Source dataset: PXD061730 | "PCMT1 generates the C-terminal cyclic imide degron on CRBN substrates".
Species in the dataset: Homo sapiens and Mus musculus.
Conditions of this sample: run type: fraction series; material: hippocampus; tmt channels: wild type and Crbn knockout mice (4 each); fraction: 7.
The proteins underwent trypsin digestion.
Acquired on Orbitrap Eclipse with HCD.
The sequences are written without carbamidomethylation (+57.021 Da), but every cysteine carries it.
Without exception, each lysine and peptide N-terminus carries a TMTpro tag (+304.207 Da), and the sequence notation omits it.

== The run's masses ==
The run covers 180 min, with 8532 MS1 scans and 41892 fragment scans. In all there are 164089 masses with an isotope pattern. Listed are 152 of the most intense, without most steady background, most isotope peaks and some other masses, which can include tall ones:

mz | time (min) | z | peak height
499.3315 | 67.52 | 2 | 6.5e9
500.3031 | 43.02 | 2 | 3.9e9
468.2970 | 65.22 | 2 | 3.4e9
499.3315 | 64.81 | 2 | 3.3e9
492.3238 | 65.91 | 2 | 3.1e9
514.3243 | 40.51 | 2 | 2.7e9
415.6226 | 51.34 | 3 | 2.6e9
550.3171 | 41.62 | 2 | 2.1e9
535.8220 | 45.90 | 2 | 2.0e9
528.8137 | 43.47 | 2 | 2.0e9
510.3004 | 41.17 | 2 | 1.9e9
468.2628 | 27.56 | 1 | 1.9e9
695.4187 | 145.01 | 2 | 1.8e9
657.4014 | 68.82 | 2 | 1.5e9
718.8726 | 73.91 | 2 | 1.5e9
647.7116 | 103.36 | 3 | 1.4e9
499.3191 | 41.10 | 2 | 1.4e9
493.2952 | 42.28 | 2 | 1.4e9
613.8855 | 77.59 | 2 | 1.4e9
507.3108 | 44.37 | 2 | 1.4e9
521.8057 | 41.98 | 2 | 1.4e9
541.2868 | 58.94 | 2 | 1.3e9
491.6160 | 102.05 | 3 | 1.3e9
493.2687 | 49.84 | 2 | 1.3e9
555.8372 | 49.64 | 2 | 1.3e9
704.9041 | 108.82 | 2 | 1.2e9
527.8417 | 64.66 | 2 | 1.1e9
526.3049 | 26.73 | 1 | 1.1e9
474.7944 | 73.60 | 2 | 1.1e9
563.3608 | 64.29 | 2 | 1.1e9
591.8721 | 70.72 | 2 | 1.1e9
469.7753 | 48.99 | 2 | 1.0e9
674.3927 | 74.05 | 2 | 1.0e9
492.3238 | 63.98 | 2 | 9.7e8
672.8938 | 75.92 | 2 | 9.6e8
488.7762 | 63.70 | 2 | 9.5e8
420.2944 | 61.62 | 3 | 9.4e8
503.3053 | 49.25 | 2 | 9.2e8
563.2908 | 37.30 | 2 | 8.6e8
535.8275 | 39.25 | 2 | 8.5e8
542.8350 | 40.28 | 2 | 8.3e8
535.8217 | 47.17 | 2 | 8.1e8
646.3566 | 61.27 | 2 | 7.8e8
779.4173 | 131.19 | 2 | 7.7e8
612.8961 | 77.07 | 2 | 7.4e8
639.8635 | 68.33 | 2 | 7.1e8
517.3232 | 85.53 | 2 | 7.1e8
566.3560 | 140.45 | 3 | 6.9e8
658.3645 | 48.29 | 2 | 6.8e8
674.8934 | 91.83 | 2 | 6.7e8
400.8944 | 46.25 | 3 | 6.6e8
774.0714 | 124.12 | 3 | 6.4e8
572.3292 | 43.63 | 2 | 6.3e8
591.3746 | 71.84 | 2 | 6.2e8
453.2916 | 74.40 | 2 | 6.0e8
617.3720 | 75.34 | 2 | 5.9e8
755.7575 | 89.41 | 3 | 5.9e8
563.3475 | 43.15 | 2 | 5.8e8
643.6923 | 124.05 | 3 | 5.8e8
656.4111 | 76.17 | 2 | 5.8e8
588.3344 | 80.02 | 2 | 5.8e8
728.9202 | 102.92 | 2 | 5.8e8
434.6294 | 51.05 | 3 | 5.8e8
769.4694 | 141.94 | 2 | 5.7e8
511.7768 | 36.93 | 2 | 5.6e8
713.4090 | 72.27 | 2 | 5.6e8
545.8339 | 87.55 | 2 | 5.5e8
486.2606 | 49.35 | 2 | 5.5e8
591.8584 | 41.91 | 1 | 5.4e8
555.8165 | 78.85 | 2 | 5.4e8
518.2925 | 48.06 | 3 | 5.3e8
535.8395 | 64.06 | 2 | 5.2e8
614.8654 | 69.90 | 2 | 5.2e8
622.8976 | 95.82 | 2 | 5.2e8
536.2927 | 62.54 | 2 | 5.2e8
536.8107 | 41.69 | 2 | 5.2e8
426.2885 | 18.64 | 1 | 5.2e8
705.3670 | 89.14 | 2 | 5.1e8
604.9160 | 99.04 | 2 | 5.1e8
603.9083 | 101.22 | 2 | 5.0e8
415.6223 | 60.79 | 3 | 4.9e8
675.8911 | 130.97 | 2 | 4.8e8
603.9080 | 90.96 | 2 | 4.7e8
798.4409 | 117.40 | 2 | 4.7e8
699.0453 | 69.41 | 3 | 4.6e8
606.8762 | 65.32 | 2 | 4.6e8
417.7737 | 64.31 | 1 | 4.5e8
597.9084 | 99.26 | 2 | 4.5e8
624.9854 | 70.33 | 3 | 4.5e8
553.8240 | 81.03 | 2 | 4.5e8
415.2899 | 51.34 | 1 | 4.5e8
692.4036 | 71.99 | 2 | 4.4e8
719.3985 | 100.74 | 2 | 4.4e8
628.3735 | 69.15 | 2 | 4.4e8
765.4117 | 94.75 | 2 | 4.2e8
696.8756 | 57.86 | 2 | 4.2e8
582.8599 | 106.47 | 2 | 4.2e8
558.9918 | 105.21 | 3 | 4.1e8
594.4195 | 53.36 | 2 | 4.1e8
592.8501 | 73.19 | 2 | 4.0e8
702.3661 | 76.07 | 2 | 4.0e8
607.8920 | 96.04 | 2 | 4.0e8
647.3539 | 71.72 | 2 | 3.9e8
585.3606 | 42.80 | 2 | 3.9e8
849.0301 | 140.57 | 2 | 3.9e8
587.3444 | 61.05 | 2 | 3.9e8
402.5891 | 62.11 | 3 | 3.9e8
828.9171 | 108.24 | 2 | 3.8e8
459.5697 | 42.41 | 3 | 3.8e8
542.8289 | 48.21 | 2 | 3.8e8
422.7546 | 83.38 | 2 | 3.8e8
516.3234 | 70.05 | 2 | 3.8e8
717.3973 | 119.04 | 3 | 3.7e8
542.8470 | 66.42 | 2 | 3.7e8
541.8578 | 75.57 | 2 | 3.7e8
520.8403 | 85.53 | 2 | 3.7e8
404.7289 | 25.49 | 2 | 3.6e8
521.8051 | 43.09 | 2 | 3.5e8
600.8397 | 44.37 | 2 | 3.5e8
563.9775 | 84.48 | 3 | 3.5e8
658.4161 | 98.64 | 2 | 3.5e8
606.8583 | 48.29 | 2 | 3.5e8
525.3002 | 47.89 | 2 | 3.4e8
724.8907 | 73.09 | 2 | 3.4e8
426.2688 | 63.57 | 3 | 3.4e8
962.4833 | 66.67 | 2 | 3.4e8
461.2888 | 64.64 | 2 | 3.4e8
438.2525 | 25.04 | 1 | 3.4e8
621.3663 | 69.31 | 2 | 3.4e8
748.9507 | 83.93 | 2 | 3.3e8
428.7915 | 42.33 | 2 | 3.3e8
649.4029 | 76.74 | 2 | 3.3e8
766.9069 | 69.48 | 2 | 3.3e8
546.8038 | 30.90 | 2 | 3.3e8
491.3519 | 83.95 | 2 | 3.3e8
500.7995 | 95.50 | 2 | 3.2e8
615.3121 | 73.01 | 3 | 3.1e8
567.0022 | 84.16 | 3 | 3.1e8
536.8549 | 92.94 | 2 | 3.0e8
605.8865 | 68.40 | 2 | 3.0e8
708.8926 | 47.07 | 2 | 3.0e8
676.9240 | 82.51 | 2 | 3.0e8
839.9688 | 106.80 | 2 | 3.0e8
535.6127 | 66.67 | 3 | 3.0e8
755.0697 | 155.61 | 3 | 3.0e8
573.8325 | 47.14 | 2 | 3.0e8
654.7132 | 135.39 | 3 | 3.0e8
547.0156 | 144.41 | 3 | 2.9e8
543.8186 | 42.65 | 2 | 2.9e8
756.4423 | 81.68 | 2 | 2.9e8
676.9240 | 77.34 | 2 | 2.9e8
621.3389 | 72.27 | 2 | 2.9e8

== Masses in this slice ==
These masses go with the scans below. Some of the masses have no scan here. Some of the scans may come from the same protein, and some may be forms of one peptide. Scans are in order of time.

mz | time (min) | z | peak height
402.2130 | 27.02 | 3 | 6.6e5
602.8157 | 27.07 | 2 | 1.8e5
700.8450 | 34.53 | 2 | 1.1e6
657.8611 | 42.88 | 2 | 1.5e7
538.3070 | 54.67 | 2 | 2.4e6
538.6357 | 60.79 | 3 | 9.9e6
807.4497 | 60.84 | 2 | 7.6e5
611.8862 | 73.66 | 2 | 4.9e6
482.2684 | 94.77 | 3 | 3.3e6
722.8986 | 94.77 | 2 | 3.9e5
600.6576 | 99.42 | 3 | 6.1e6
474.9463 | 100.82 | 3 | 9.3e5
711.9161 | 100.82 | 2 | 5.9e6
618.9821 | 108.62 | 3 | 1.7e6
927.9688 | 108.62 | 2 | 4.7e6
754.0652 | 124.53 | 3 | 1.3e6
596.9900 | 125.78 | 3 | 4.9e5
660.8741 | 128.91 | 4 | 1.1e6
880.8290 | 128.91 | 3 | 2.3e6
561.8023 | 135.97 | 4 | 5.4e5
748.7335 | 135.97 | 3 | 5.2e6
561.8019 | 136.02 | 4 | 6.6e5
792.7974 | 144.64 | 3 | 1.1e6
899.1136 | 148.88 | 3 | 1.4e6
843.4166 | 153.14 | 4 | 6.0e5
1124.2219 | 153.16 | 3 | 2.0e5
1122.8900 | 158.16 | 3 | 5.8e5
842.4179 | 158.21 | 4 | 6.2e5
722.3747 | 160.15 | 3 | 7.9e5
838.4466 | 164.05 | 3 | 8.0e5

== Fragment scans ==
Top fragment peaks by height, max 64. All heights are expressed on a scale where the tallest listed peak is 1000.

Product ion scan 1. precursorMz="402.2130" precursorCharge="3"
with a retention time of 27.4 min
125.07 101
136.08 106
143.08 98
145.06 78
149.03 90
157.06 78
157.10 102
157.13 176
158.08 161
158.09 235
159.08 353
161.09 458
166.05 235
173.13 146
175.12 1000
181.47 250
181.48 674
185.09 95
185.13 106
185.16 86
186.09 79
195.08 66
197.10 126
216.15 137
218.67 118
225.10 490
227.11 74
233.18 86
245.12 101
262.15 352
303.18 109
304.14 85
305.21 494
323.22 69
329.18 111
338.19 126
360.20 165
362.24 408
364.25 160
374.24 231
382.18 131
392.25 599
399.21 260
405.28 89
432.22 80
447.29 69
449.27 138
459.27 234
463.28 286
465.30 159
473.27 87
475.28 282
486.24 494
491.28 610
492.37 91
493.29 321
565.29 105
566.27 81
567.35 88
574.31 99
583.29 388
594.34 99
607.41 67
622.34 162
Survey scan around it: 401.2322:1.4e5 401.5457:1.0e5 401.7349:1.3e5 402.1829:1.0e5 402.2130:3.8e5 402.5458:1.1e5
ID: STEPSHSR
Match confidence: near certain
From: Voltage-dependent calcium channel gamma-2 subunit (Cacng2, O88602)
Fragment ions:
| m/z | ion |
|---|---|
| 158.09 | y1-NH3 |
| 175.12 | y1 |
| 245.12 | y2-NH3 |
| 262.15 | y2 |
| 305.21 | tag ion |
| 364.25 | a1 |
| 382.18 | y3-NH3 |
| 392.25 | b1 |
| 399.21 | y3 |
| 465.30 | a2 |
| 475.28 | b2-H2O |
| 486.24 | y4 |
| 493.29 | b2 |
| 565.29 | y5-H2O |
| 566.27 | y5-NH3 |
| 583.29 | y5 |
| 594.34 | a3 |
| 622.34 | b3 |

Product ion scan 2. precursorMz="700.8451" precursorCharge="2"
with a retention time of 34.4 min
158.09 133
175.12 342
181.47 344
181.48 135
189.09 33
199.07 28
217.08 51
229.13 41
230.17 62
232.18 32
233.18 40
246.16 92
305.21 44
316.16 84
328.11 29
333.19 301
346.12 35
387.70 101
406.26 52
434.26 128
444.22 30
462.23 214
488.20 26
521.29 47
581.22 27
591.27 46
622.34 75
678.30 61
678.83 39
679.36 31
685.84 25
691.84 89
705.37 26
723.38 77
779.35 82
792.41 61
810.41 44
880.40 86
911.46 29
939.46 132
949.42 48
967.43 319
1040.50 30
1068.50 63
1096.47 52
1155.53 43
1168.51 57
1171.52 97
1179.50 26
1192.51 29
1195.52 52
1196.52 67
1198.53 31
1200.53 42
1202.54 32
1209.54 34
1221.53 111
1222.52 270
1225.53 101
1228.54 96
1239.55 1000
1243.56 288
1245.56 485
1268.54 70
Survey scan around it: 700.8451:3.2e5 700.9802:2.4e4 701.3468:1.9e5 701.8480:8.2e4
ID: ESTTSEQ[+0.9840]SAR
Match confidence: near certain
From: ATP synthase F(1) complex subunit gamma, mitochondrial (Atp5f1c, Q91VR2)
Fragment ions:
| m/z | ion |
|---|---|
| 158.09 | y1-NH3 |
| 175.12 | y1 |
| 189.09 | internal ST |
| 199.07 | internal SE-H2O |
| 217.08 | internal SE |
| 229.13 | y2-NH3 |
| 246.16 | y2 |
| 305.21 | tag ion |
| 316.16 | y3-NH3 |
| 328.11 | internal SEQ[+0.9840]-H2O |
| 333.19 | y3 |
| 346.12 | internal SEQ[+0.9840] |
| 406.26 | a1 |
| 434.26 | b1 |
| 444.22 | y4-H2O |
| 462.23 | y4 |
| 521.29 | b2 |
| 591.27 | y5 |
| 622.34 | b3 |
| 678.30 | y6 |
| 691.84 | prec-H2O++ |
| 705.37 | b4-H2O |
| 723.38 | b4 |
| 779.35 | y7 |
| 792.41 | b5-H2O |
| 810.41 | b5 |
| 880.40 | y8 |
| 911.46 | a6 |
| 939.46 | b6 |
| 949.42 | y9-H2O |
| 967.43 | y9 |
| 1040.50 | a7 |
| 1068.50 | b7 |
| 1155.53 | b8 |
| 1209.54 | b9-NH3 |

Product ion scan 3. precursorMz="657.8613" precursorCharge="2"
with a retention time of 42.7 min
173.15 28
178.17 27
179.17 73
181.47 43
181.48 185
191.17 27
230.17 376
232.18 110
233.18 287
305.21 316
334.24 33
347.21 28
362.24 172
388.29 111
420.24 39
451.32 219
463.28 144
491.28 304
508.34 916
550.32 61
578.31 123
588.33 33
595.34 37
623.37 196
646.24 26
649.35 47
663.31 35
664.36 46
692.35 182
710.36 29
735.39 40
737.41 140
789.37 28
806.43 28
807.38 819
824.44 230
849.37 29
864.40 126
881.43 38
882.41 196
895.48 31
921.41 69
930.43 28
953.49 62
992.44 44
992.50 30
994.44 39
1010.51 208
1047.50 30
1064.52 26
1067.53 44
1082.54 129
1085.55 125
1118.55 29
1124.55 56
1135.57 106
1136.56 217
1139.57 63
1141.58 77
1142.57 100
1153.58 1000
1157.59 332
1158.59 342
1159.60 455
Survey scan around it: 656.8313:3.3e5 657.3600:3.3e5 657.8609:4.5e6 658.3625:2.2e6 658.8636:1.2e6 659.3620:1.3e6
ID: GESNDGK
Match confidence: near certain
From: Tyrosine-protein phosphatase non-receptor type 11 (Ptpn11, P35235)
Fragment ions:
| m/z | ion |
|---|---|
| 305.21 | tag ion |
| 334.24 | a1 |
| 362.24 | b1 |
| 451.32 | y1 |
| 463.28 | a2 |
| 491.28 | b2 |
| 508.34 | y2 |
| 550.32 | a3 |
| 578.31 | b3 |
| 623.37 | y3 |
| 649.35 | prec-NH3++ |
| 664.36 | a4 |
| 692.35 | b4 |
| 737.41 | y4 |
| 789.37 | b5-H2O |
| 806.43 | y5-H2O |
| 807.38 | b5 |
| 824.44 | y5 |
| 864.40 | b6 |
| 953.49 | y6 |

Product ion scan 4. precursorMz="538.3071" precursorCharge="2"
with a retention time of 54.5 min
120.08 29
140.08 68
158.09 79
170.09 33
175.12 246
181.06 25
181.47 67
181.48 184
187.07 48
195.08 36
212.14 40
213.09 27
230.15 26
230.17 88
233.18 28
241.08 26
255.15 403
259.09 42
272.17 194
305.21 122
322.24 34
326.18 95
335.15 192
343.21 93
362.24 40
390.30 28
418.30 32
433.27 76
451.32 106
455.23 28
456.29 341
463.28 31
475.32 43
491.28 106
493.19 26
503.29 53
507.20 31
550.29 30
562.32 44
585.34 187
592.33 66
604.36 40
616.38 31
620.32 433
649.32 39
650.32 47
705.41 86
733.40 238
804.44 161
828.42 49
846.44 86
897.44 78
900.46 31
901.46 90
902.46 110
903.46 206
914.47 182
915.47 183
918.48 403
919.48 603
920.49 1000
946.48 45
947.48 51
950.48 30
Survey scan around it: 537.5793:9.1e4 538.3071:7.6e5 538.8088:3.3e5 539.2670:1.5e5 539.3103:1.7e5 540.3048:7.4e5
ID: GEELAPR
Match confidence: near certain
From: Leucine rich adaptor protein 1-like (Lurap1l, Q8K2P1)
Fragment ions:
| m/z | ion |
|---|---|
| 158.09 | y1-NH3 |
| 175.12 | y1 |
| 255.15 | y2-NH3 |
| 272.17 | y2 |
| 305.21 | tag ion |
| 326.18 | y3-NH3 |
| 343.21 | y3 |
| 362.24 | b1 |
| 456.29 | y4 |
| 463.28 | a2 |
| 491.28 | b2 |
| 585.34 | y5 |
| 592.33 | a3 |
| 620.32 | b3 |
| 705.41 | a4 |
| 733.40 | b4 |
| 804.44 | b5 |

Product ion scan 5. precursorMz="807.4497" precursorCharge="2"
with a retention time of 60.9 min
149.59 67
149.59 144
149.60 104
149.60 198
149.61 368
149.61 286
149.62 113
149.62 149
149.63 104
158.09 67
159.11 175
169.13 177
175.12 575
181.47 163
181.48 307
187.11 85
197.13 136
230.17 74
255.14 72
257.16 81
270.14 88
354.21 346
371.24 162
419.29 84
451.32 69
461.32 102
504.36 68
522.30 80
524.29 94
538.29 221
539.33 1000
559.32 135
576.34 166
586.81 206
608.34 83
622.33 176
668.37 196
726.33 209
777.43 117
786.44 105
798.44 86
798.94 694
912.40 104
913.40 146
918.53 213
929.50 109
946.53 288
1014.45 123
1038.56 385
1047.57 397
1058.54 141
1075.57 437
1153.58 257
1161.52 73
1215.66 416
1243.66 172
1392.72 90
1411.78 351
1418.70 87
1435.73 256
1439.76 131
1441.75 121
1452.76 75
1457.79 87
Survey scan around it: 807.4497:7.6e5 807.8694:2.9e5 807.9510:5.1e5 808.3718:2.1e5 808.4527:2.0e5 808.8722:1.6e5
ID: RDLQEEPAPVR
Match confidence: near certain
From: Leucine-rich PPR motif-containing protein, mitochondrial (Lrpprc, Q6PB66)
Fragment ions:
| m/z | ion |
|---|---|
| 158.09 | y1-NH3 |
| 169.13 | internal PV-CO |
| 175.12 | y1 |
| 197.13 | internal PV |
| 257.16 | y2-NH3 |
| 354.21 | y3-NH3 |
| 371.24 | y3 |
| 461.32 | b1 |
| 522.30 | y5-NH3 |
| 538.29 | b6++ |
| 539.33 | y5 |
| 559.32 | b2-NH3 |
| 576.34 | b2 |
| 586.81 | b7++ |
| 622.33 | b8++ |
| 668.37 | y6 |
| 798.44 | prec-H2O++ |
| 798.94 | prec-NH3++ |
| 918.53 | a5 |
| 929.50 | b5-NH3 |
| 946.53 | b5 |
| 1038.56 | y9 |
| 1047.57 | a6 |
| 1058.54 | b6-NH3 |
| 1075.57 | b6 |
| 1153.58 | y10 |
| 1215.66 | a8 |
| 1243.66 | b8 |

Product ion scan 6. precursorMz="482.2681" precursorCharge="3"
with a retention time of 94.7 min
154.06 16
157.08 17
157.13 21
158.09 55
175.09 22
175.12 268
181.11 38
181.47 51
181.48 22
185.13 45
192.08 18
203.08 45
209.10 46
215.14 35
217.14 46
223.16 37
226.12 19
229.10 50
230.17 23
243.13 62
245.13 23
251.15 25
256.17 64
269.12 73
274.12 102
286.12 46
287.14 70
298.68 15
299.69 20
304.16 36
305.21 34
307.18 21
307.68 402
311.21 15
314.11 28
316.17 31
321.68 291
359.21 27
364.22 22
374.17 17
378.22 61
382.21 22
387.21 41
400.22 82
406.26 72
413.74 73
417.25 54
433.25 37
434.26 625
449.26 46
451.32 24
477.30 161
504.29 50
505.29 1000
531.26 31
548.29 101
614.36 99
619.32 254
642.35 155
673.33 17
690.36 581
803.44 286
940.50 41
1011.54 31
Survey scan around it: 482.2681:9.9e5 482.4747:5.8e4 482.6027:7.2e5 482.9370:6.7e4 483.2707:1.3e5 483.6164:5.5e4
ID: EAHLAAMLER
Match confidence: near certain
From: Stathmin-4 (Stmn4, P63042)
Fragment ions:
| m/z | ion |
|---|---|
| 157.13 | internal LA-CO |
| 158.09 | y1-NH3 |
| 175.09 | internal AM-CO |
| 175.12 | y1 |
| 181.11 | internal AH-CO |
| 185.13 | internal LA |
| 203.08 | internal AM |
| 209.10 | internal AH |
| 215.14 | internal LE-CO |
| 217.14 | internal ML-CO |
| 223.16 | internal HL-CO |
| 243.13 | internal LE |
| 245.13 | internal ML |
| 251.15 | internal HL |
| 256.17 | internal LAA |
| 274.12 | internal AAM |
| 287.14 | y2-NH3 |
| 304.16 | y2 |
| 305.21 | tag ion |
| 316.17 | internal AML |
| 321.68 | b3++ |
| 374.17 | internal MLE |
| 378.22 | b4++ |
| 387.21 | internal LAAM |
| 400.22 | y3-NH3 |
| 406.26 | a1 |
| 413.74 | b5++ |
| 417.25 | y3 |
| 434.26 | b1 |
| 449.26 | b6++ |
| 477.30 | a2 |
| 505.29 | b2 |
| 531.26 | y4-NH3 |
| 548.29 | y4 |
| 614.36 | a3 |
| 619.32 | y5 |
| 642.35 | b3 |
| 673.33 | y6-NH3 |
| 690.36 | y6 |
| 803.44 | y7 |
| 940.50 | y8 |
| 1011.54 | y9 |

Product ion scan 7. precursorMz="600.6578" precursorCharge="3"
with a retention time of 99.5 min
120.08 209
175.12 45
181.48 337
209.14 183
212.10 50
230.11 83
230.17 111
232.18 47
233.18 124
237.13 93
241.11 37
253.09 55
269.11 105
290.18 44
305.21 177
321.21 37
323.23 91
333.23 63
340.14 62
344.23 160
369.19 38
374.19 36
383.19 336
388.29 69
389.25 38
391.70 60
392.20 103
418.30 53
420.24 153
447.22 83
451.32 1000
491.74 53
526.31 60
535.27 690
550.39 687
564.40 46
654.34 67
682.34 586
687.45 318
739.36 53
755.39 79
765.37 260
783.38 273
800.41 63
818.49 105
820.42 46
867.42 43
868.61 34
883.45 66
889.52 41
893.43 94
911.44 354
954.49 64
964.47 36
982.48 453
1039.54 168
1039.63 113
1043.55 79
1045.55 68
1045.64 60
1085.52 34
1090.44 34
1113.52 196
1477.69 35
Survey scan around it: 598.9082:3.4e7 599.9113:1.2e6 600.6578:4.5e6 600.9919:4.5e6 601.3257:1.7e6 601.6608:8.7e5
ID: DDFTQAMHVK
Match confidence: near certain
From: Leucine-rich PPR motif-containing protein, mitochondrial (Lrpprc, Q6PB66)
Fragment ions:
| m/z | ion |
|---|---|
| 120.08 | immonium F |
| 209.14 | internal HV-CO |
| 212.10 | internal TQ-H2O |
| 230.11 | internal TQ |
| 237.13 | internal HV |
| 241.11 | internal MH-CO |
| 269.11 | internal MH |
| 305.21 | tag ion |
| 340.14 | internal AMH |
| 344.23 | y3++ |
| 420.24 | b1 |
| 451.32 | y1 |
| 535.27 | b2 |
| 550.39 | y2 |
| 654.34 | a3 |
| 682.34 | b3 |
| 687.45 | y3 |
| 755.39 | a4 |
| 765.37 | b4-H2O |
| 783.38 | b4 |
| 818.49 | y4 |
| 883.45 | a5 |
| 889.52 | y5 |
| 893.43 | b5-H2O |
| 911.44 | b5 |
| 954.49 | a6 |
| 964.47 | b6-H2O |
| 982.48 | b6 |
| 1085.52 | a7 |
| 1113.52 | b7 |

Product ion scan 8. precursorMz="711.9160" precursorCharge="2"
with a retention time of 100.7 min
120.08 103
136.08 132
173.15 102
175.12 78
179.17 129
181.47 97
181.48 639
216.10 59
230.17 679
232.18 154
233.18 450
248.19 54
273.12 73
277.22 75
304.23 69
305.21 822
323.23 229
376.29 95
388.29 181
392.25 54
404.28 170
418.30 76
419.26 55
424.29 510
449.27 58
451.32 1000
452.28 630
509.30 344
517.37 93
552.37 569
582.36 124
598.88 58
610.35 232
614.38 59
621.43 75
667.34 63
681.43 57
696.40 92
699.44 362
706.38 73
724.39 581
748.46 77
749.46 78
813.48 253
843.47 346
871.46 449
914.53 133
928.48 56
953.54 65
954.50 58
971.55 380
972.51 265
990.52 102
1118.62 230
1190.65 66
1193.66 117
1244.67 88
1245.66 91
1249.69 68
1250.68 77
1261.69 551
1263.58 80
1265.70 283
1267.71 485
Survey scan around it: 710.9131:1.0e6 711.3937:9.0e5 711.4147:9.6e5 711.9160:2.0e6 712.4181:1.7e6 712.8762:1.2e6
ID: FGTNFTK
Match confidence: near certain
From: Thioredoxin domain-containing protein 9 (Txndc9, Q9CQ79)
Fragment ions:
| m/z | ion |
|---|---|
| 120.08 | immonium F |
| 216.10 | internal TN |
| 273.12 | internal GTN |
| 305.21 | tag ion |
| 424.29 | a1 |
| 451.32 | y1 |
| 452.28 | b1 |
| 509.30 | b2 |
| 552.37 | y2 |
| 582.36 | a3 |
| 610.35 | b3 |
| 681.43 | y3-H2O |
| 696.40 | a4 |
| 699.44 | y3 |
| 706.38 | b4-H2O |
| 724.39 | b4 |
| 813.48 | y4 |
| 843.47 | a5 |
| 871.46 | b5 |
| 914.53 | y5 |
| 953.54 | y6-H2O |
| 954.50 | b6-H2O |
| 971.55 | y6 |
| 972.51 | b6 |

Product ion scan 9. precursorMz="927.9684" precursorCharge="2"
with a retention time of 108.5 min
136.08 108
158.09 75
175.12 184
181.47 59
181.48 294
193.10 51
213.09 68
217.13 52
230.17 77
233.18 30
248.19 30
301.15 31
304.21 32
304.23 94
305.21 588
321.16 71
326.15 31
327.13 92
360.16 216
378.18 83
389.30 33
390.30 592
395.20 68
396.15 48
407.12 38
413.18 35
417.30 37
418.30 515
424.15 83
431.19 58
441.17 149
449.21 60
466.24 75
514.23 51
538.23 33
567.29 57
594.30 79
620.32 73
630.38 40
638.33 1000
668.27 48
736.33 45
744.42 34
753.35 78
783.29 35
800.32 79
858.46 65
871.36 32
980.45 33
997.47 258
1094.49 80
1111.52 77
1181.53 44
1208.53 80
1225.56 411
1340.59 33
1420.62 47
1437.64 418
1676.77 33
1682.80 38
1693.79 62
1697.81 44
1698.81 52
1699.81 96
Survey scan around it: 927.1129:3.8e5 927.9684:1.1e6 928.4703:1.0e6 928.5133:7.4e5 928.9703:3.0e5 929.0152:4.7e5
ID: IPDNNPFDATAGYR
Match confidence: near certain
From: Rab11 family-interacting protein 2 (Rab11fip2, G3XA57)
Fragment ions:
| m/z | ion |
|---|---|
| 136.08 | immonium Y |
| 158.09 | y1-NH3 |
| 175.12 | y1 |
| 213.09 | internal PD |
| 301.15 | internal ATAG |
| 305.21 | tag ion |
| 321.16 | y2-NH3 |
| 326.15 | internal NNP |
| 327.13 | internal PDN |
| 360.16 | internal PFD |
| 378.18 | y3-NH3 |
| 390.30 | a1 |
| 395.20 | y3 |
| 418.30 | b1 |
| 431.19 | internal PFDA |
| 441.17 | internal PDNN |
| 449.21 | y4-NH3 |
| 466.24 | y4 |
| 538.23 | internal PDNNP |
| 567.29 | y5 |
| 620.32 | y6-H2O |
| 630.38 | b3 |
| 638.33 | y6 |
| 736.33 | y7-NH3 |
| 744.42 | b4 |
| 753.35 | y7 |
| 858.46 | b5 |
| 980.45 | y9-NH3 |
| 997.47 | y9 |
| 1094.49 | y10-NH3 |
| 1111.52 | y10 |
| 1208.53 | y11-NH3 |
| 1225.56 | y11 |
| 1340.59 | y12 |
| 1420.62 | y13-NH3 |
| 1437.64 | y13 |

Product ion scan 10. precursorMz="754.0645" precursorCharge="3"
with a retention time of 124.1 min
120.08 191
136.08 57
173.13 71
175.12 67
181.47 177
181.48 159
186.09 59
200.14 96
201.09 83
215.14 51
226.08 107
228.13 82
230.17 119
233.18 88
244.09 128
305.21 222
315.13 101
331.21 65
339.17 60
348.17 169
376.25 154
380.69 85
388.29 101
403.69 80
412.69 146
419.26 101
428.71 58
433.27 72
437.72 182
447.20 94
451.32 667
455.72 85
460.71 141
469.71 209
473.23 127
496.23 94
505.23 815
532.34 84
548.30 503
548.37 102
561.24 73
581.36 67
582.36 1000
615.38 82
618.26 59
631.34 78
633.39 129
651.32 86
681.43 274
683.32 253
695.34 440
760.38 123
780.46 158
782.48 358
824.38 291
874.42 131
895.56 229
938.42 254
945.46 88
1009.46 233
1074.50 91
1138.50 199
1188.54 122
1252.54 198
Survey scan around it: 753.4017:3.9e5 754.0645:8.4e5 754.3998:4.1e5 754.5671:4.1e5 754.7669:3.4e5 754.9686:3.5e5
ID: AGDM[+15.9949]ENAENILTVMK
Match confidence: near certain
From: Leucine-rich PPR motif-containing protein, mitochondrial (Lrpprc, Q6PB66)
Fragment ions:
| m/z | ion |
|---|---|
| 186.09 | internal NA |
| 200.14 | internal NI-CO |
| 201.09 | internal AE |
| 215.14 | internal LT |
| 226.08 | internal EN-H2O |
| 228.13 | internal NI |
| 244.09 | internal EN |
| 305.21 | tag ion |
| 315.13 | internal ENA |
| 376.25 | b1 |
| 433.27 | b2 |
| 451.32 | y1 |
| 548.30 | b3 |
| 582.36 | y2 |
| 631.34 | b4-CH4SO |
| 681.43 | y3 |
| 695.34 | b4 |
| 760.38 | b5-CH4SO |
| 782.48 | y4 |
| 824.38 | b5 |
| 874.42 | b6-CH4SO |
| 895.56 | y5 |
| 938.42 | b6 |
| 945.46 | b7-CH4SO |
| 1009.46 | b7 |
| 1074.50 | b8-CH4SO |
| 1138.50 | b8 |
| 1188.54 | b9-CH4SO |
| 1252.54 | b9 |

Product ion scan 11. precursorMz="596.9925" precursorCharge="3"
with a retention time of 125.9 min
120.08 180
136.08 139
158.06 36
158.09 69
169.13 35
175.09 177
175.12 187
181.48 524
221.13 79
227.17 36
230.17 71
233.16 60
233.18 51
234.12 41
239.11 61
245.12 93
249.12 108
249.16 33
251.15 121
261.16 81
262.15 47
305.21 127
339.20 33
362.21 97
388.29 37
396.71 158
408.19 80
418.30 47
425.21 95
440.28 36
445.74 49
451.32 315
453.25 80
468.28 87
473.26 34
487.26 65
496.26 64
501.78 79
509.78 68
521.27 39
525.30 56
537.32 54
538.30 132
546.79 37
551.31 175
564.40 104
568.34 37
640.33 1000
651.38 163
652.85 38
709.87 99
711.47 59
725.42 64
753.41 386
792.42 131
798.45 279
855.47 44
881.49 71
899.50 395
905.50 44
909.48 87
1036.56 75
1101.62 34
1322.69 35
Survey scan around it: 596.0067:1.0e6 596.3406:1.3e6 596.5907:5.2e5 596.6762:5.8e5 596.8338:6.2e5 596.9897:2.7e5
ID: YGDLHTFLLYSR
Match confidence: near certain
From: Tyrosine-protein kinase Mer (Mertk, Q60805)
Fragment ions:
| m/z | ion |
|---|---|
| 120.08 | immonium F |
| 136.08 | immonium Y |
| 158.09 | y1-NH3 |
| 175.12 | y1 |
| 221.13 | internal TF-CO |
| 227.17 | internal LL |
| 233.16 | internal FL-CO |
| 239.11 | internal HT |
| 245.12 | y2-NH3 |
| 249.12 | internal TF |
| 251.15 | internal LH |
| 261.16 | internal FL |
| 262.15 | y2 |
| 305.21 | tag ion |
| 362.21 | internal TFL |
| 408.19 | y3-NH3 |
| 425.21 | y3 |
| 440.28 | a1 |
| 445.74 | b5++ |
| 468.28 | b1 |
| 487.26 | b6-H2O++ |
| 496.26 | b6++ |
| 509.78 | y8-H2O++ |
| 521.27 | y4-NH3 |
| 525.30 | b2 |
| 538.30 | y4 |
| 640.33 | b3 |
| 651.38 | y5 |
| 725.42 | a4 |
| 753.41 | b4 |
| 798.45 | y6 |
| 881.49 | y7-H2O |
| 899.50 | y7 |
| 1036.56 | y8 |

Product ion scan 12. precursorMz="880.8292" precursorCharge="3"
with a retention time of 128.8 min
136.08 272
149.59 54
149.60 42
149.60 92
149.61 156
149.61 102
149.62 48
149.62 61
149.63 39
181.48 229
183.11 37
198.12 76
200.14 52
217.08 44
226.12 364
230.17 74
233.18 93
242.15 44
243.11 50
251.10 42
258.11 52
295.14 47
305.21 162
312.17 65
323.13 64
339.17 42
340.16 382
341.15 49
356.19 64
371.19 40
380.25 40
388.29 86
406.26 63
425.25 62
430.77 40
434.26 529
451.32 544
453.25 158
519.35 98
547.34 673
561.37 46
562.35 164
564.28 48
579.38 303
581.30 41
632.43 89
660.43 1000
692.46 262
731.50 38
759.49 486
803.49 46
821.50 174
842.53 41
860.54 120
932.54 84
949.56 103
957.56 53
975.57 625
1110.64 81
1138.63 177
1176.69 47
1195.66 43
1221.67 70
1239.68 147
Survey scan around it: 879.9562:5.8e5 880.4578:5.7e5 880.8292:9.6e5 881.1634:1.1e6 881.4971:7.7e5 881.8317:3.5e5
ID: EIIVTDYTPQNLQELQK
Match confidence: near certain
From: Indolethylamine N-methyltransferase (Inmt, P40936)
Fragment ions:
| m/z | ion |
|---|---|
| 136.08 | immonium Y |
| 198.12 | internal PQ-CO |
| 217.08 | internal TD |
| 226.12 | internal PQ |
| 242.15 | internal LQ |
| 243.11 | internal QN |
| 258.11 | internal QE |
| 305.21 | tag ion |
| 340.16 | internal PQN |
| 356.19 | internal QNL |
| 371.19 | internal LQE |
| 406.26 | a1 |
| 434.26 | b1 |
| 451.32 | y1 |
| 453.25 | internal PQNL |
| 519.35 | a2 |
| 547.34 | b2 |
| 561.37 | y2-H2O |
| 562.35 | y2-NH3 |
| 579.38 | y2 |
| 581.30 | internal PQNLQ |
| 632.43 | a3 |
| 660.43 | b3 |
| 692.46 | y3 |
| 731.50 | a4 |
| 759.49 | b4 |
| 803.49 | y4-H2O |
| 821.50 | y4 |
| 842.53 | b5-H2O |
| 860.54 | b5 |
| 932.54 | y5-NH3 |
| 949.56 | y5 |
| 957.56 | b6-H2O |
| 975.57 | b6 |
| 1110.64 | a7 |
| 1138.63 | b7 |
| 1176.69 | y7 |
| 1221.67 | b8-H2O |
| 1239.68 | b8 |

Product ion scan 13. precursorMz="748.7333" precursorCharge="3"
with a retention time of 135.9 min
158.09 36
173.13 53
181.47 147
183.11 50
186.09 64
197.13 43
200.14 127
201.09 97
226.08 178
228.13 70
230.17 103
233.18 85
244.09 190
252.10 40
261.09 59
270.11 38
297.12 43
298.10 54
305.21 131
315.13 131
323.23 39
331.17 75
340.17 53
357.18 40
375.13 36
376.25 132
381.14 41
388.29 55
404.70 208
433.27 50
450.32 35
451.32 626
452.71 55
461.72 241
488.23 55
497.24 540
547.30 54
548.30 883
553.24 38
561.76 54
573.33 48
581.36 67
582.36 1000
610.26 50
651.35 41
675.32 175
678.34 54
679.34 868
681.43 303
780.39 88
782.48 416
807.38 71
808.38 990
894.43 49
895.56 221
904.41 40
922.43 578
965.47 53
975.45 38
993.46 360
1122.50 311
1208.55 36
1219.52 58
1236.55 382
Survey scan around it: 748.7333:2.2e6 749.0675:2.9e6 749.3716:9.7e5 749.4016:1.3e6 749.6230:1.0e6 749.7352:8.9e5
Compared with scan 10, this peptide measures about 15.99 Da lighter. Shared peaks include that scan's b1, b2, b3, y1, y2, y3, y4 and y5. Shifted by that mass: scan 10's b4 to 679.34, b5 to 808.38, b6 to 922.43, b7 to 993.46, b8 to 1122.50.
ID: AGDMENAENILTVMK
Match confidence: near certain
From: Leucine-rich PPR motif-containing protein, mitochondrial (Lrpprc, Q6PB66)
Fragment ions:
| m/z | ion |
|---|---|
| 158.09 | internal NA-CO |
| 186.09 | internal NA |
| 200.14 | internal NI-CO |
| 201.09 | internal AE |
| 226.08 | internal EN-H2O |
| 228.13 | internal NI |
| 244.09 | internal EN |
| 261.09 | internal ME |
| 297.12 | internal ENA-H2O |
| 305.21 | tag ion |
| 315.13 | internal ENA |
| 357.18 | internal ENI |
| 375.13 | internal MEN |
| 376.25 | b1 |
| 433.27 | b2 |
| 451.32 | y1 |
| 548.30 | b3 |
| 582.36 | y2 |
| 651.35 | a4 |
| 679.34 | b4 |
| 681.43 | y3 |
| 780.39 | a5 |
| 782.48 | y4 |
| 808.38 | b5 |
| 894.43 | a6 |
| 895.56 | y5 |
| 904.41 | b6-H2O |
| 922.43 | b6 |
| 965.47 | a7 |
| 975.45 | b7-H2O |
| 993.46 | b7 |
| 1122.50 | b8 |
| 1208.55 | a9 |
| 1219.52 | b9-NH3 |
| 1236.55 | b9 |

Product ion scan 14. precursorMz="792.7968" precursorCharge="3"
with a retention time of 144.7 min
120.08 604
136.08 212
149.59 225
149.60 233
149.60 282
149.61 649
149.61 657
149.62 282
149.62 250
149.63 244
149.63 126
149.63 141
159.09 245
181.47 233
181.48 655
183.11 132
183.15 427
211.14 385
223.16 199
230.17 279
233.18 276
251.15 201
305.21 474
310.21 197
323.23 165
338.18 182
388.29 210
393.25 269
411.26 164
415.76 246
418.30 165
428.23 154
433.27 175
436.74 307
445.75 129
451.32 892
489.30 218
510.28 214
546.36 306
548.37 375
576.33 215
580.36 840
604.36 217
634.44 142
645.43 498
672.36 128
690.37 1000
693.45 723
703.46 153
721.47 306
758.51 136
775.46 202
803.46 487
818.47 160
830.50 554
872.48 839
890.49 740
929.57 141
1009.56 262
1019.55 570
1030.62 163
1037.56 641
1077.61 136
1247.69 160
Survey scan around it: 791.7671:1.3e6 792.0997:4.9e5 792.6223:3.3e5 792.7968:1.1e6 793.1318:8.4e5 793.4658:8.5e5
ID: PSSNISFPLVTVHLEK
Match confidence: near certain
From: Leucine-rich PPR motif-containing protein, mitochondrial (Lrpprc, Q6PB66)
Fragment ions:
| m/z | ion |
|---|---|
| 120.08 | immonium F |
| 183.15 | internal PL-CO |
| 211.14 | internal PL |
| 223.16 | internal HL-CO |
| 251.15 | internal HL |
| 305.21 | tag ion |
| 310.21 | internal PLV |
| 338.18 | internal TVH |
| 411.26 | internal PLVT |
| 415.76 | y4++ |
| 451.32 | y1 |
| 489.30 | b2 |
| 576.33 | b3 |
| 580.36 | y2 |
| 672.36 | b4-H2O |
| 690.37 | b4 |
| 693.45 | y3 |
| 775.46 | a5 |
| 803.46 | b5 |
| 830.50 | y4 |
| 872.48 | b6-H2O |
| 890.49 | b6 |
| 929.57 | y5 |
| 1009.56 | a7 |
| 1019.55 | b7-H2O |
| 1030.62 | y6 |
| 1037.56 | b7 |
| 1247.69 | b9 |

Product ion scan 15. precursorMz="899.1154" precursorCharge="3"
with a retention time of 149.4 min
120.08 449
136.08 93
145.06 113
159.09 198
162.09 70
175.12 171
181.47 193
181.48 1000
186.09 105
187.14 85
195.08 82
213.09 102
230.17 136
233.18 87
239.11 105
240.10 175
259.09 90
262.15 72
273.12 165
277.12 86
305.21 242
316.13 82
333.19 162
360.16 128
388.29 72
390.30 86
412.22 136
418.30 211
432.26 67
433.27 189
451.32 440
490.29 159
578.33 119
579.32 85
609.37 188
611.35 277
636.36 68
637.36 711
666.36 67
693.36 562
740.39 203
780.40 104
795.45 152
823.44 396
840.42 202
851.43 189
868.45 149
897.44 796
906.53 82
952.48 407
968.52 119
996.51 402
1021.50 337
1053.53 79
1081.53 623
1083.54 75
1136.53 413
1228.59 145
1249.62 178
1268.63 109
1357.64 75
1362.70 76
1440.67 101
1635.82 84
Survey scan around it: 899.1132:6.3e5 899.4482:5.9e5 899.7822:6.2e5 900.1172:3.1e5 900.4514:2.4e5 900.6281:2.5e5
ID: QGFWEEFETLQQQECK
Match confidence: near certain
From: Tyrosine-protein phosphatase non-receptor type 11 (Ptpn11, P35235)
Fragment ions:
| m/z | ion |
|---|---|
| 120.08 | immonium F |
| 159.09 | immonium W |
| 259.09 | internal EE |
| 277.12 | internal EF |
| 305.21 | tag ion |
| 316.13 | internal WE |
| 433.27 | b1 |
| 451.32 | y1 |
| 490.29 | b2 |
| 609.37 | a3 |
| 611.35 | y2 |
| 637.36 | b3 |
| 740.39 | y3 |
| 795.45 | a4 |
| 823.44 | b4 |
| 851.43 | y4-NH3 |
| 868.45 | y4 |
| 952.48 | b5 |
| 996.51 | y5 |
| 1053.53 | a6 |
| 1081.53 | b6 |
| 1228.59 | b7 |
| 1357.64 | b8 |
| 1440.67 | b9-H2O |
Another precursor seems to contribute: LCDFGVSGQLIDSM[+15.9949]ANSFVGTR, charge 3, m/z 898.78; its peaks: y1 175.12, y3 333.19, y4 432.26, b2 578.33, y5 579.32, y6 666.36, b3 693.36, y7 780.40, b4 840.42, b5 897.44, b7 1083.54, b9 1268.63

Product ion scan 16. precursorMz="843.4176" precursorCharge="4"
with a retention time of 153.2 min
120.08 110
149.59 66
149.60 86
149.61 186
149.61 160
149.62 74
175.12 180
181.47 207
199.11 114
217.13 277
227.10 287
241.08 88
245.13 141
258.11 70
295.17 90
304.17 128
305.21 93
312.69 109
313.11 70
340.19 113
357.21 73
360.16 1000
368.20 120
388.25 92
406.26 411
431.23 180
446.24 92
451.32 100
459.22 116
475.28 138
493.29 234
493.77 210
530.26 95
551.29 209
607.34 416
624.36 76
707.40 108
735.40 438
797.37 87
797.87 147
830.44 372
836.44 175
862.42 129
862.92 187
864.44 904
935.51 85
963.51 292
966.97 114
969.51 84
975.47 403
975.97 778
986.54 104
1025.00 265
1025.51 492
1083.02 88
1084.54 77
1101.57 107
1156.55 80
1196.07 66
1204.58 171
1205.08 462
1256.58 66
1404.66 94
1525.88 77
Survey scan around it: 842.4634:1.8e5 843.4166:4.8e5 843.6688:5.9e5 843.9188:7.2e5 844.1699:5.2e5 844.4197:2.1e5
ID: TSNQEVPFDVPELW[+3.9949]FGDDRPSLSPSSR
Match confidence: very likely
From: Leucine-rich PPR motif-containing protein, mitochondrial (Lrpprc, Q6PB66)
Fragment ions:
| m/z | ion |
|---|---|
| 120.08 | immonium F |
| 175.12 | y1 |
| 199.11 | internal PE-CO |
| 217.13 | internal PF-CO |
| 227.10 | internal PE |
| 245.13 | internal PF |
| 258.11 | internal QE |
| 305.21 | tag ion |
| 340.19 | internal PEL |
| 360.16 | internal PFD |
| 406.26 | b1 |
| 446.24 | y4 |
| 459.22 | internal VPFD |
| 475.28 | b2-H2O |
| 493.29 | b2 |
| 493.77 | y9++ |
| 530.26 | internal PELW[+3.9949] |
| 551.29 | y10++ |
| 607.34 | b3 |
| 707.40 | a4 |
| 735.40 | b4 |
| 797.37 | y14-NH3++ |
| 797.87 | y14-NH3++ isotope |
| 830.44 | y8 |
| 836.44 | a5 |
| 862.42 | y15++ |
| 862.92 | y15++ isotope |
| 864.44 | b5 |
| 935.51 | a6 |
| 963.51 | b6 |
| 966.97 | y17-NH3++ |
| 969.51 | y9-NH3 |
| 975.47 | y17++ |
| 975.97 | y17++ isotope |
| 986.54 | y9 |
| 1025.00 | y18++ |
| 1025.51 | y18++ isotope |
| 1084.54 | y10-NH3 |
| 1101.57 | y10 |
| 1196.07 | y21-NH3++ |
| 1204.58 | y21++ |
| 1205.08 | y21++ isotope |
| 1256.58 | y12-NH3 |

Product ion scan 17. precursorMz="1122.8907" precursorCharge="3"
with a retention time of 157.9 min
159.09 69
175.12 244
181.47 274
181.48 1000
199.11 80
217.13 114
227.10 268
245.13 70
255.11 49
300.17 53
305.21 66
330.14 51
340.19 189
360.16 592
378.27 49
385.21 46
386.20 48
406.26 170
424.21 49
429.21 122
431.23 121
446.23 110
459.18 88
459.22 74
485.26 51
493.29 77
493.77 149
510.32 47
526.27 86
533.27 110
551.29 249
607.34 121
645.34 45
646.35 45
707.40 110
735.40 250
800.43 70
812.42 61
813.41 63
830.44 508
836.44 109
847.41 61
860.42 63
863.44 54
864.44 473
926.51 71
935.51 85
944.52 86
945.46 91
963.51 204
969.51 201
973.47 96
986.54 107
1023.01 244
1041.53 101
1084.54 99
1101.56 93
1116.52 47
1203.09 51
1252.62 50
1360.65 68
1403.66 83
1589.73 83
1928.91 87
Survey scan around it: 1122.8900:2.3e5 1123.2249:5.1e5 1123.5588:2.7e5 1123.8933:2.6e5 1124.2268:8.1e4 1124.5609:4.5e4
Relative to scan 16, the neutral mass is about 3.99 Da lighter. Shared peaks include that scan's b6, y1, y4, y8, y9, y9++, y10 and y10++. Moved by the same mass, divided by the ion's charge: scan 16's y15++ to 860.42, y17++ to 973.47, y18++ to 1023.01.
ID: TSNQEVPFDVPELWFGDDRPSLSPSSR
Match confidence: near certain
From: Leucine-rich PPR motif-containing protein, mitochondrial (Lrpprc, Q6PB66)
Fragment ions:
| m/z | ion |
|---|---|
| 159.09 | immonium W |
| 175.12 | y1 |
| 199.11 | internal PE-CO |
| 217.13 | internal PF-CO |
| 227.10 | internal PE |
| 245.13 | internal PF |
| 300.17 | internal LW |
| 305.21 | tag ion |
| 330.14 | internal SNQ |
| 340.19 | internal PEL |
| 360.16 | internal PFD |
| 378.27 | a1 |
| 385.21 | internal PSLS |
| 406.26 | b1 |
| 429.21 | y4-NH3 |
| 446.23 | y4 |
| 459.18 | internal SNQE |
| 459.22 | internal VPFD |
| 485.26 | y9-NH3++ |
| 493.29 | b2 |
| 493.77 | y9++ |
| 526.27 | internal PELW |
| 533.27 | y5 |
| 551.29 | y10++ |
| 607.34 | b3 |
| 646.35 | y6 |
| 707.40 | a4 |
| 735.40 | b4 |
| 812.42 | y8-H2O |
| 813.41 | y8-NH3 |
| 830.44 | y8 |
| 836.44 | a5 |
| 847.41 | b5-NH3 |
| 860.42 | y15++ |
| 864.44 | b5 |
| 935.51 | a6 |
| 963.51 | b6 |
| 969.51 | y9-NH3 |
| 973.47 | y17++ |
| 986.54 | y9 |
| 1023.01 | y18++ |
| 1084.54 | y10-NH3 |
| 1101.56 | y10 |
| 1403.66 | y13-NH3 |
| 1589.73 | y14-NH3 |
| 1928.91 | y17-NH3 |

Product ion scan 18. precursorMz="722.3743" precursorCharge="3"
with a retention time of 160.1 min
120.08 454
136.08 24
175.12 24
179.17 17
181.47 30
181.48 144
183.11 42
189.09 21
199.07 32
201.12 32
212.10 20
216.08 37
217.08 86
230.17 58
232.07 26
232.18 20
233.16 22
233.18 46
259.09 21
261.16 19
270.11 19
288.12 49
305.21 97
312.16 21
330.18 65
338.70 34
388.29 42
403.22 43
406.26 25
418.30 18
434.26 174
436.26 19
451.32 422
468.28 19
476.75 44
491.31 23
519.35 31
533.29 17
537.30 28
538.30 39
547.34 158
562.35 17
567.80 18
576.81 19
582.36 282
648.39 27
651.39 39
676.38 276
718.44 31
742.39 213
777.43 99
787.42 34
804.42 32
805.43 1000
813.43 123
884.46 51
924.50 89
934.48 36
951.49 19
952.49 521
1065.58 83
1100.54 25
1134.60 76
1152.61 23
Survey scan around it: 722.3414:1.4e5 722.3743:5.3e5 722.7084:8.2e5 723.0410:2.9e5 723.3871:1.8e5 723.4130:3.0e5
ID: EIEEFLSEAACMK
Match confidence: near certain
From: Tyrosine-protein kinase Mer (Mertk, Q60805)
Fragment ions:
| m/z | ion |
|---|---|
| 120.08 | immonium F |
| 183.11 | internal LS-H2O |
| 189.09 | internal SE-CO |
| 199.07 | internal SE-H2O |
| 201.12 | internal LS |
| 217.08 | internal SE |
| 232.07 | internal AC |
| 233.16 | internal FL-CO |
| 259.09 | internal EE |
| 261.16 | internal FL |
| 270.11 | internal SEA-H2O |
| 288.12 | internal SEA |
| 305.21 | tag ion |
| 406.26 | a1 |
| 434.26 | b1 |
| 451.32 | y1 |
| 519.35 | a2 |
| 547.34 | b2 |
| 582.36 | y2 |
| 648.39 | a3 |
| 676.38 | b3 |
| 742.39 | y3 |
| 777.43 | a4 |
| 787.42 | b4-H2O |
| 805.43 | b4 |
| 813.43 | y4 |
| 884.46 | y5 |
| 924.50 | a5 |
| 934.48 | b5-H2O |
| 952.49 | b5 |
| 1065.58 | b6 |
| 1100.54 | y7 |
| 1134.60 | b7-H2O |
| 1152.61 | b7 |

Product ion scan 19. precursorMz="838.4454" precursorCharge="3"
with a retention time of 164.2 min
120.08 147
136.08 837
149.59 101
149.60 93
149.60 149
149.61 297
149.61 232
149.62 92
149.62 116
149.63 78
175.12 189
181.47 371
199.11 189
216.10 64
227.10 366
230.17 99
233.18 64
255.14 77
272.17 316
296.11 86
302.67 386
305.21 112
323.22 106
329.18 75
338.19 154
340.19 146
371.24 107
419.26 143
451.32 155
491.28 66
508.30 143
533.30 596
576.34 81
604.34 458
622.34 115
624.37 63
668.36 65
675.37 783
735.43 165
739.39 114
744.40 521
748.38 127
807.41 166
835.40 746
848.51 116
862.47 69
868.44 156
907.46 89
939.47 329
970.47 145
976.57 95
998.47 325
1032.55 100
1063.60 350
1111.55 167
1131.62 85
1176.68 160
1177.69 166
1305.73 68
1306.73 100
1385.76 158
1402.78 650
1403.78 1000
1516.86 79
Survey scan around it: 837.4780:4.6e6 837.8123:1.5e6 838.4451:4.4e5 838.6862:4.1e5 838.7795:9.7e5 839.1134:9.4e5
ID: NNAACYLPEISQLLNHVPR
Match confidence: near certain
From: AarF domain-containing protein kinase 1 (Adck1, Q9D0L4)
Fragment ions:
| m/z | ion |
|---|---|
| 136.08 | immonium Y |
| 175.12 | y1 |
| 199.11 | internal PE-CO |
| 216.10 | internal SQ |
| 227.10 | internal PE |
| 255.14 | y2-NH3 |
| 272.17 | y2 |
| 305.21 | tag ion |
| 329.18 | internal ISQ |
| 340.19 | internal LPE |
| 371.24 | y3 |
| 419.26 | b1 |
| 508.30 | y4 |
| 533.30 | b2 |
| 576.34 | a3 |
| 604.34 | b3 |
| 622.34 | y5 |
| 668.36 | internal PEISQL |
| 675.37 | b4 |
| 735.43 | y6 |
| 807.41 | a5 |
| 835.40 | b5 |
| 848.51 | y7 |
| 970.47 | a6 |
| 976.57 | y8 |
| 998.47 | b6 |
| 1063.60 | y9 |
| 1111.55 | b7 |
| 1176.68 | y10 |
| 1177.69 | y10 isotope |
| 1305.73 | y11 |
| 1306.73 | y11 isotope |
| 1385.76 | y12-NH3 |
| 1402.78 | y12 |
| 1403.78 | y12 isotope |

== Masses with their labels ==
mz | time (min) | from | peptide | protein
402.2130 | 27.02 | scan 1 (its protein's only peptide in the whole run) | STEPSHSR | Cacng2 (rests on one peptide)
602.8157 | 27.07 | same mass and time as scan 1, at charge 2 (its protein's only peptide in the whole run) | STEPSHSR | Cacng2 (rests on one peptide)
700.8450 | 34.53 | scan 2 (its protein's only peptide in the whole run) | ESTTSEQ[+0.9840]SAR | Atp5f1c (rests on one peptide)
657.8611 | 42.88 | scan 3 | GESNDGK | Ptpn11
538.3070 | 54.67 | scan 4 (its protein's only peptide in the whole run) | GEELAPR | Lurap1l (rests on one peptide)
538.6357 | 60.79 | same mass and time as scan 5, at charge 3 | RDLQEEPAPVR | Lrpprc
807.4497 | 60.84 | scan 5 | RDLQEEPAPVR | Lrpprc
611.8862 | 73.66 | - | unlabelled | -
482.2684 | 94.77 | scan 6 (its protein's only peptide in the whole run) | EAHLAAMLER | Stmn4 (rests on one peptide)
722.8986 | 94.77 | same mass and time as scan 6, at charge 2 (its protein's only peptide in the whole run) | EAHLAAMLER | Stmn4 (rests on one peptide)
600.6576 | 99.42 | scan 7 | DDFTQAMHVK | Lrpprc
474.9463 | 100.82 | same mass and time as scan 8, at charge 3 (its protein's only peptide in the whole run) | FGTNFTK | Txndc9 (rests on one peptide)
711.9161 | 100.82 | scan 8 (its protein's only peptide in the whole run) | FGTNFTK | Txndc9 (rests on one peptide)
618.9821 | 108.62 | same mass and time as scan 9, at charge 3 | IPDNNPFDATAGYR | Rab11fip2
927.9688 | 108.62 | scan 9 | IPDNNPFDATAGYR | Rab11fip2
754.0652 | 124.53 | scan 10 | AGDM[+15.9949]ENAENILTVMK | Lrpprc
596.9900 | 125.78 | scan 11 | YGDLHTFLLYSR | Mertk
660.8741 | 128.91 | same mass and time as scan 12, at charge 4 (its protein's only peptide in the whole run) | EIIVTDYTPQNLQELQK | Inmt (rests on one peptide)
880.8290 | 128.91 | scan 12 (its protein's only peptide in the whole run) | EIIVTDYTPQNLQELQK | Inmt (rests on one peptide)
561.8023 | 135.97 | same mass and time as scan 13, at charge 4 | AGDMENAENILTVMK | Lrpprc
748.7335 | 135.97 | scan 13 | AGDMENAENILTVMK | Lrpprc
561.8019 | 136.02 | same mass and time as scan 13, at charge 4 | AGDMENAENILTVMK | Lrpprc
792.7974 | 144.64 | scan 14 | PSSNISFPLVTVHLEK | Lrpprc
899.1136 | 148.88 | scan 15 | QGFWEEFETLQQQECK | Ptpn11
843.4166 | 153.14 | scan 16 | TSNQEVPFDVPELW[+3.9949]FGDDRPSLSPSSR | Lrpprc
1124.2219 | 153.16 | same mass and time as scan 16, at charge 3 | TSNQEVPFDVPELW[+3.9949]FGDDRPSLSPSSR | Lrpprc
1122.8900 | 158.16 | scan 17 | TSNQEVPFDVPELWFGDDRPSLSPSSR | Lrpprc
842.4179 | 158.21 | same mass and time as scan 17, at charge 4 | TSNQEVPFDVPELWFGDDRPSLSPSSR | Lrpprc
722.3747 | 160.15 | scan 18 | EIEEFLSEAACMK | Mertk
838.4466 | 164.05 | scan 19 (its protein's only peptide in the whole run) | NNAACYLPEISQLLNHVPR | Adck1 (rests on one peptide)

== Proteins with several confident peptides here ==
- Scans 3 and 15: 2 peptides of Tyrosine-protein phosphatase non-receptor type 11 (Ptpn11, P35235). These scans cover residues 158-164 and 245-260 of its 593 residues.
- Scans 5, 7, 10, 13, 14, 16 and 17: 5 peptides of Leucine-rich PPR motif-containing protein, mitochondrial (Lrpprc, Q6PB66). These scans cover residues 66-76, 244-258, 819-834, 1001-1027 and 1080-1089 of its 1392 residues.
- Scans 11 and 18: 2 peptides of Tyrosine-protein kinase Mer (Mertk, Q60805). These scans cover residues 625-637 and 671-682 of its 994 residues.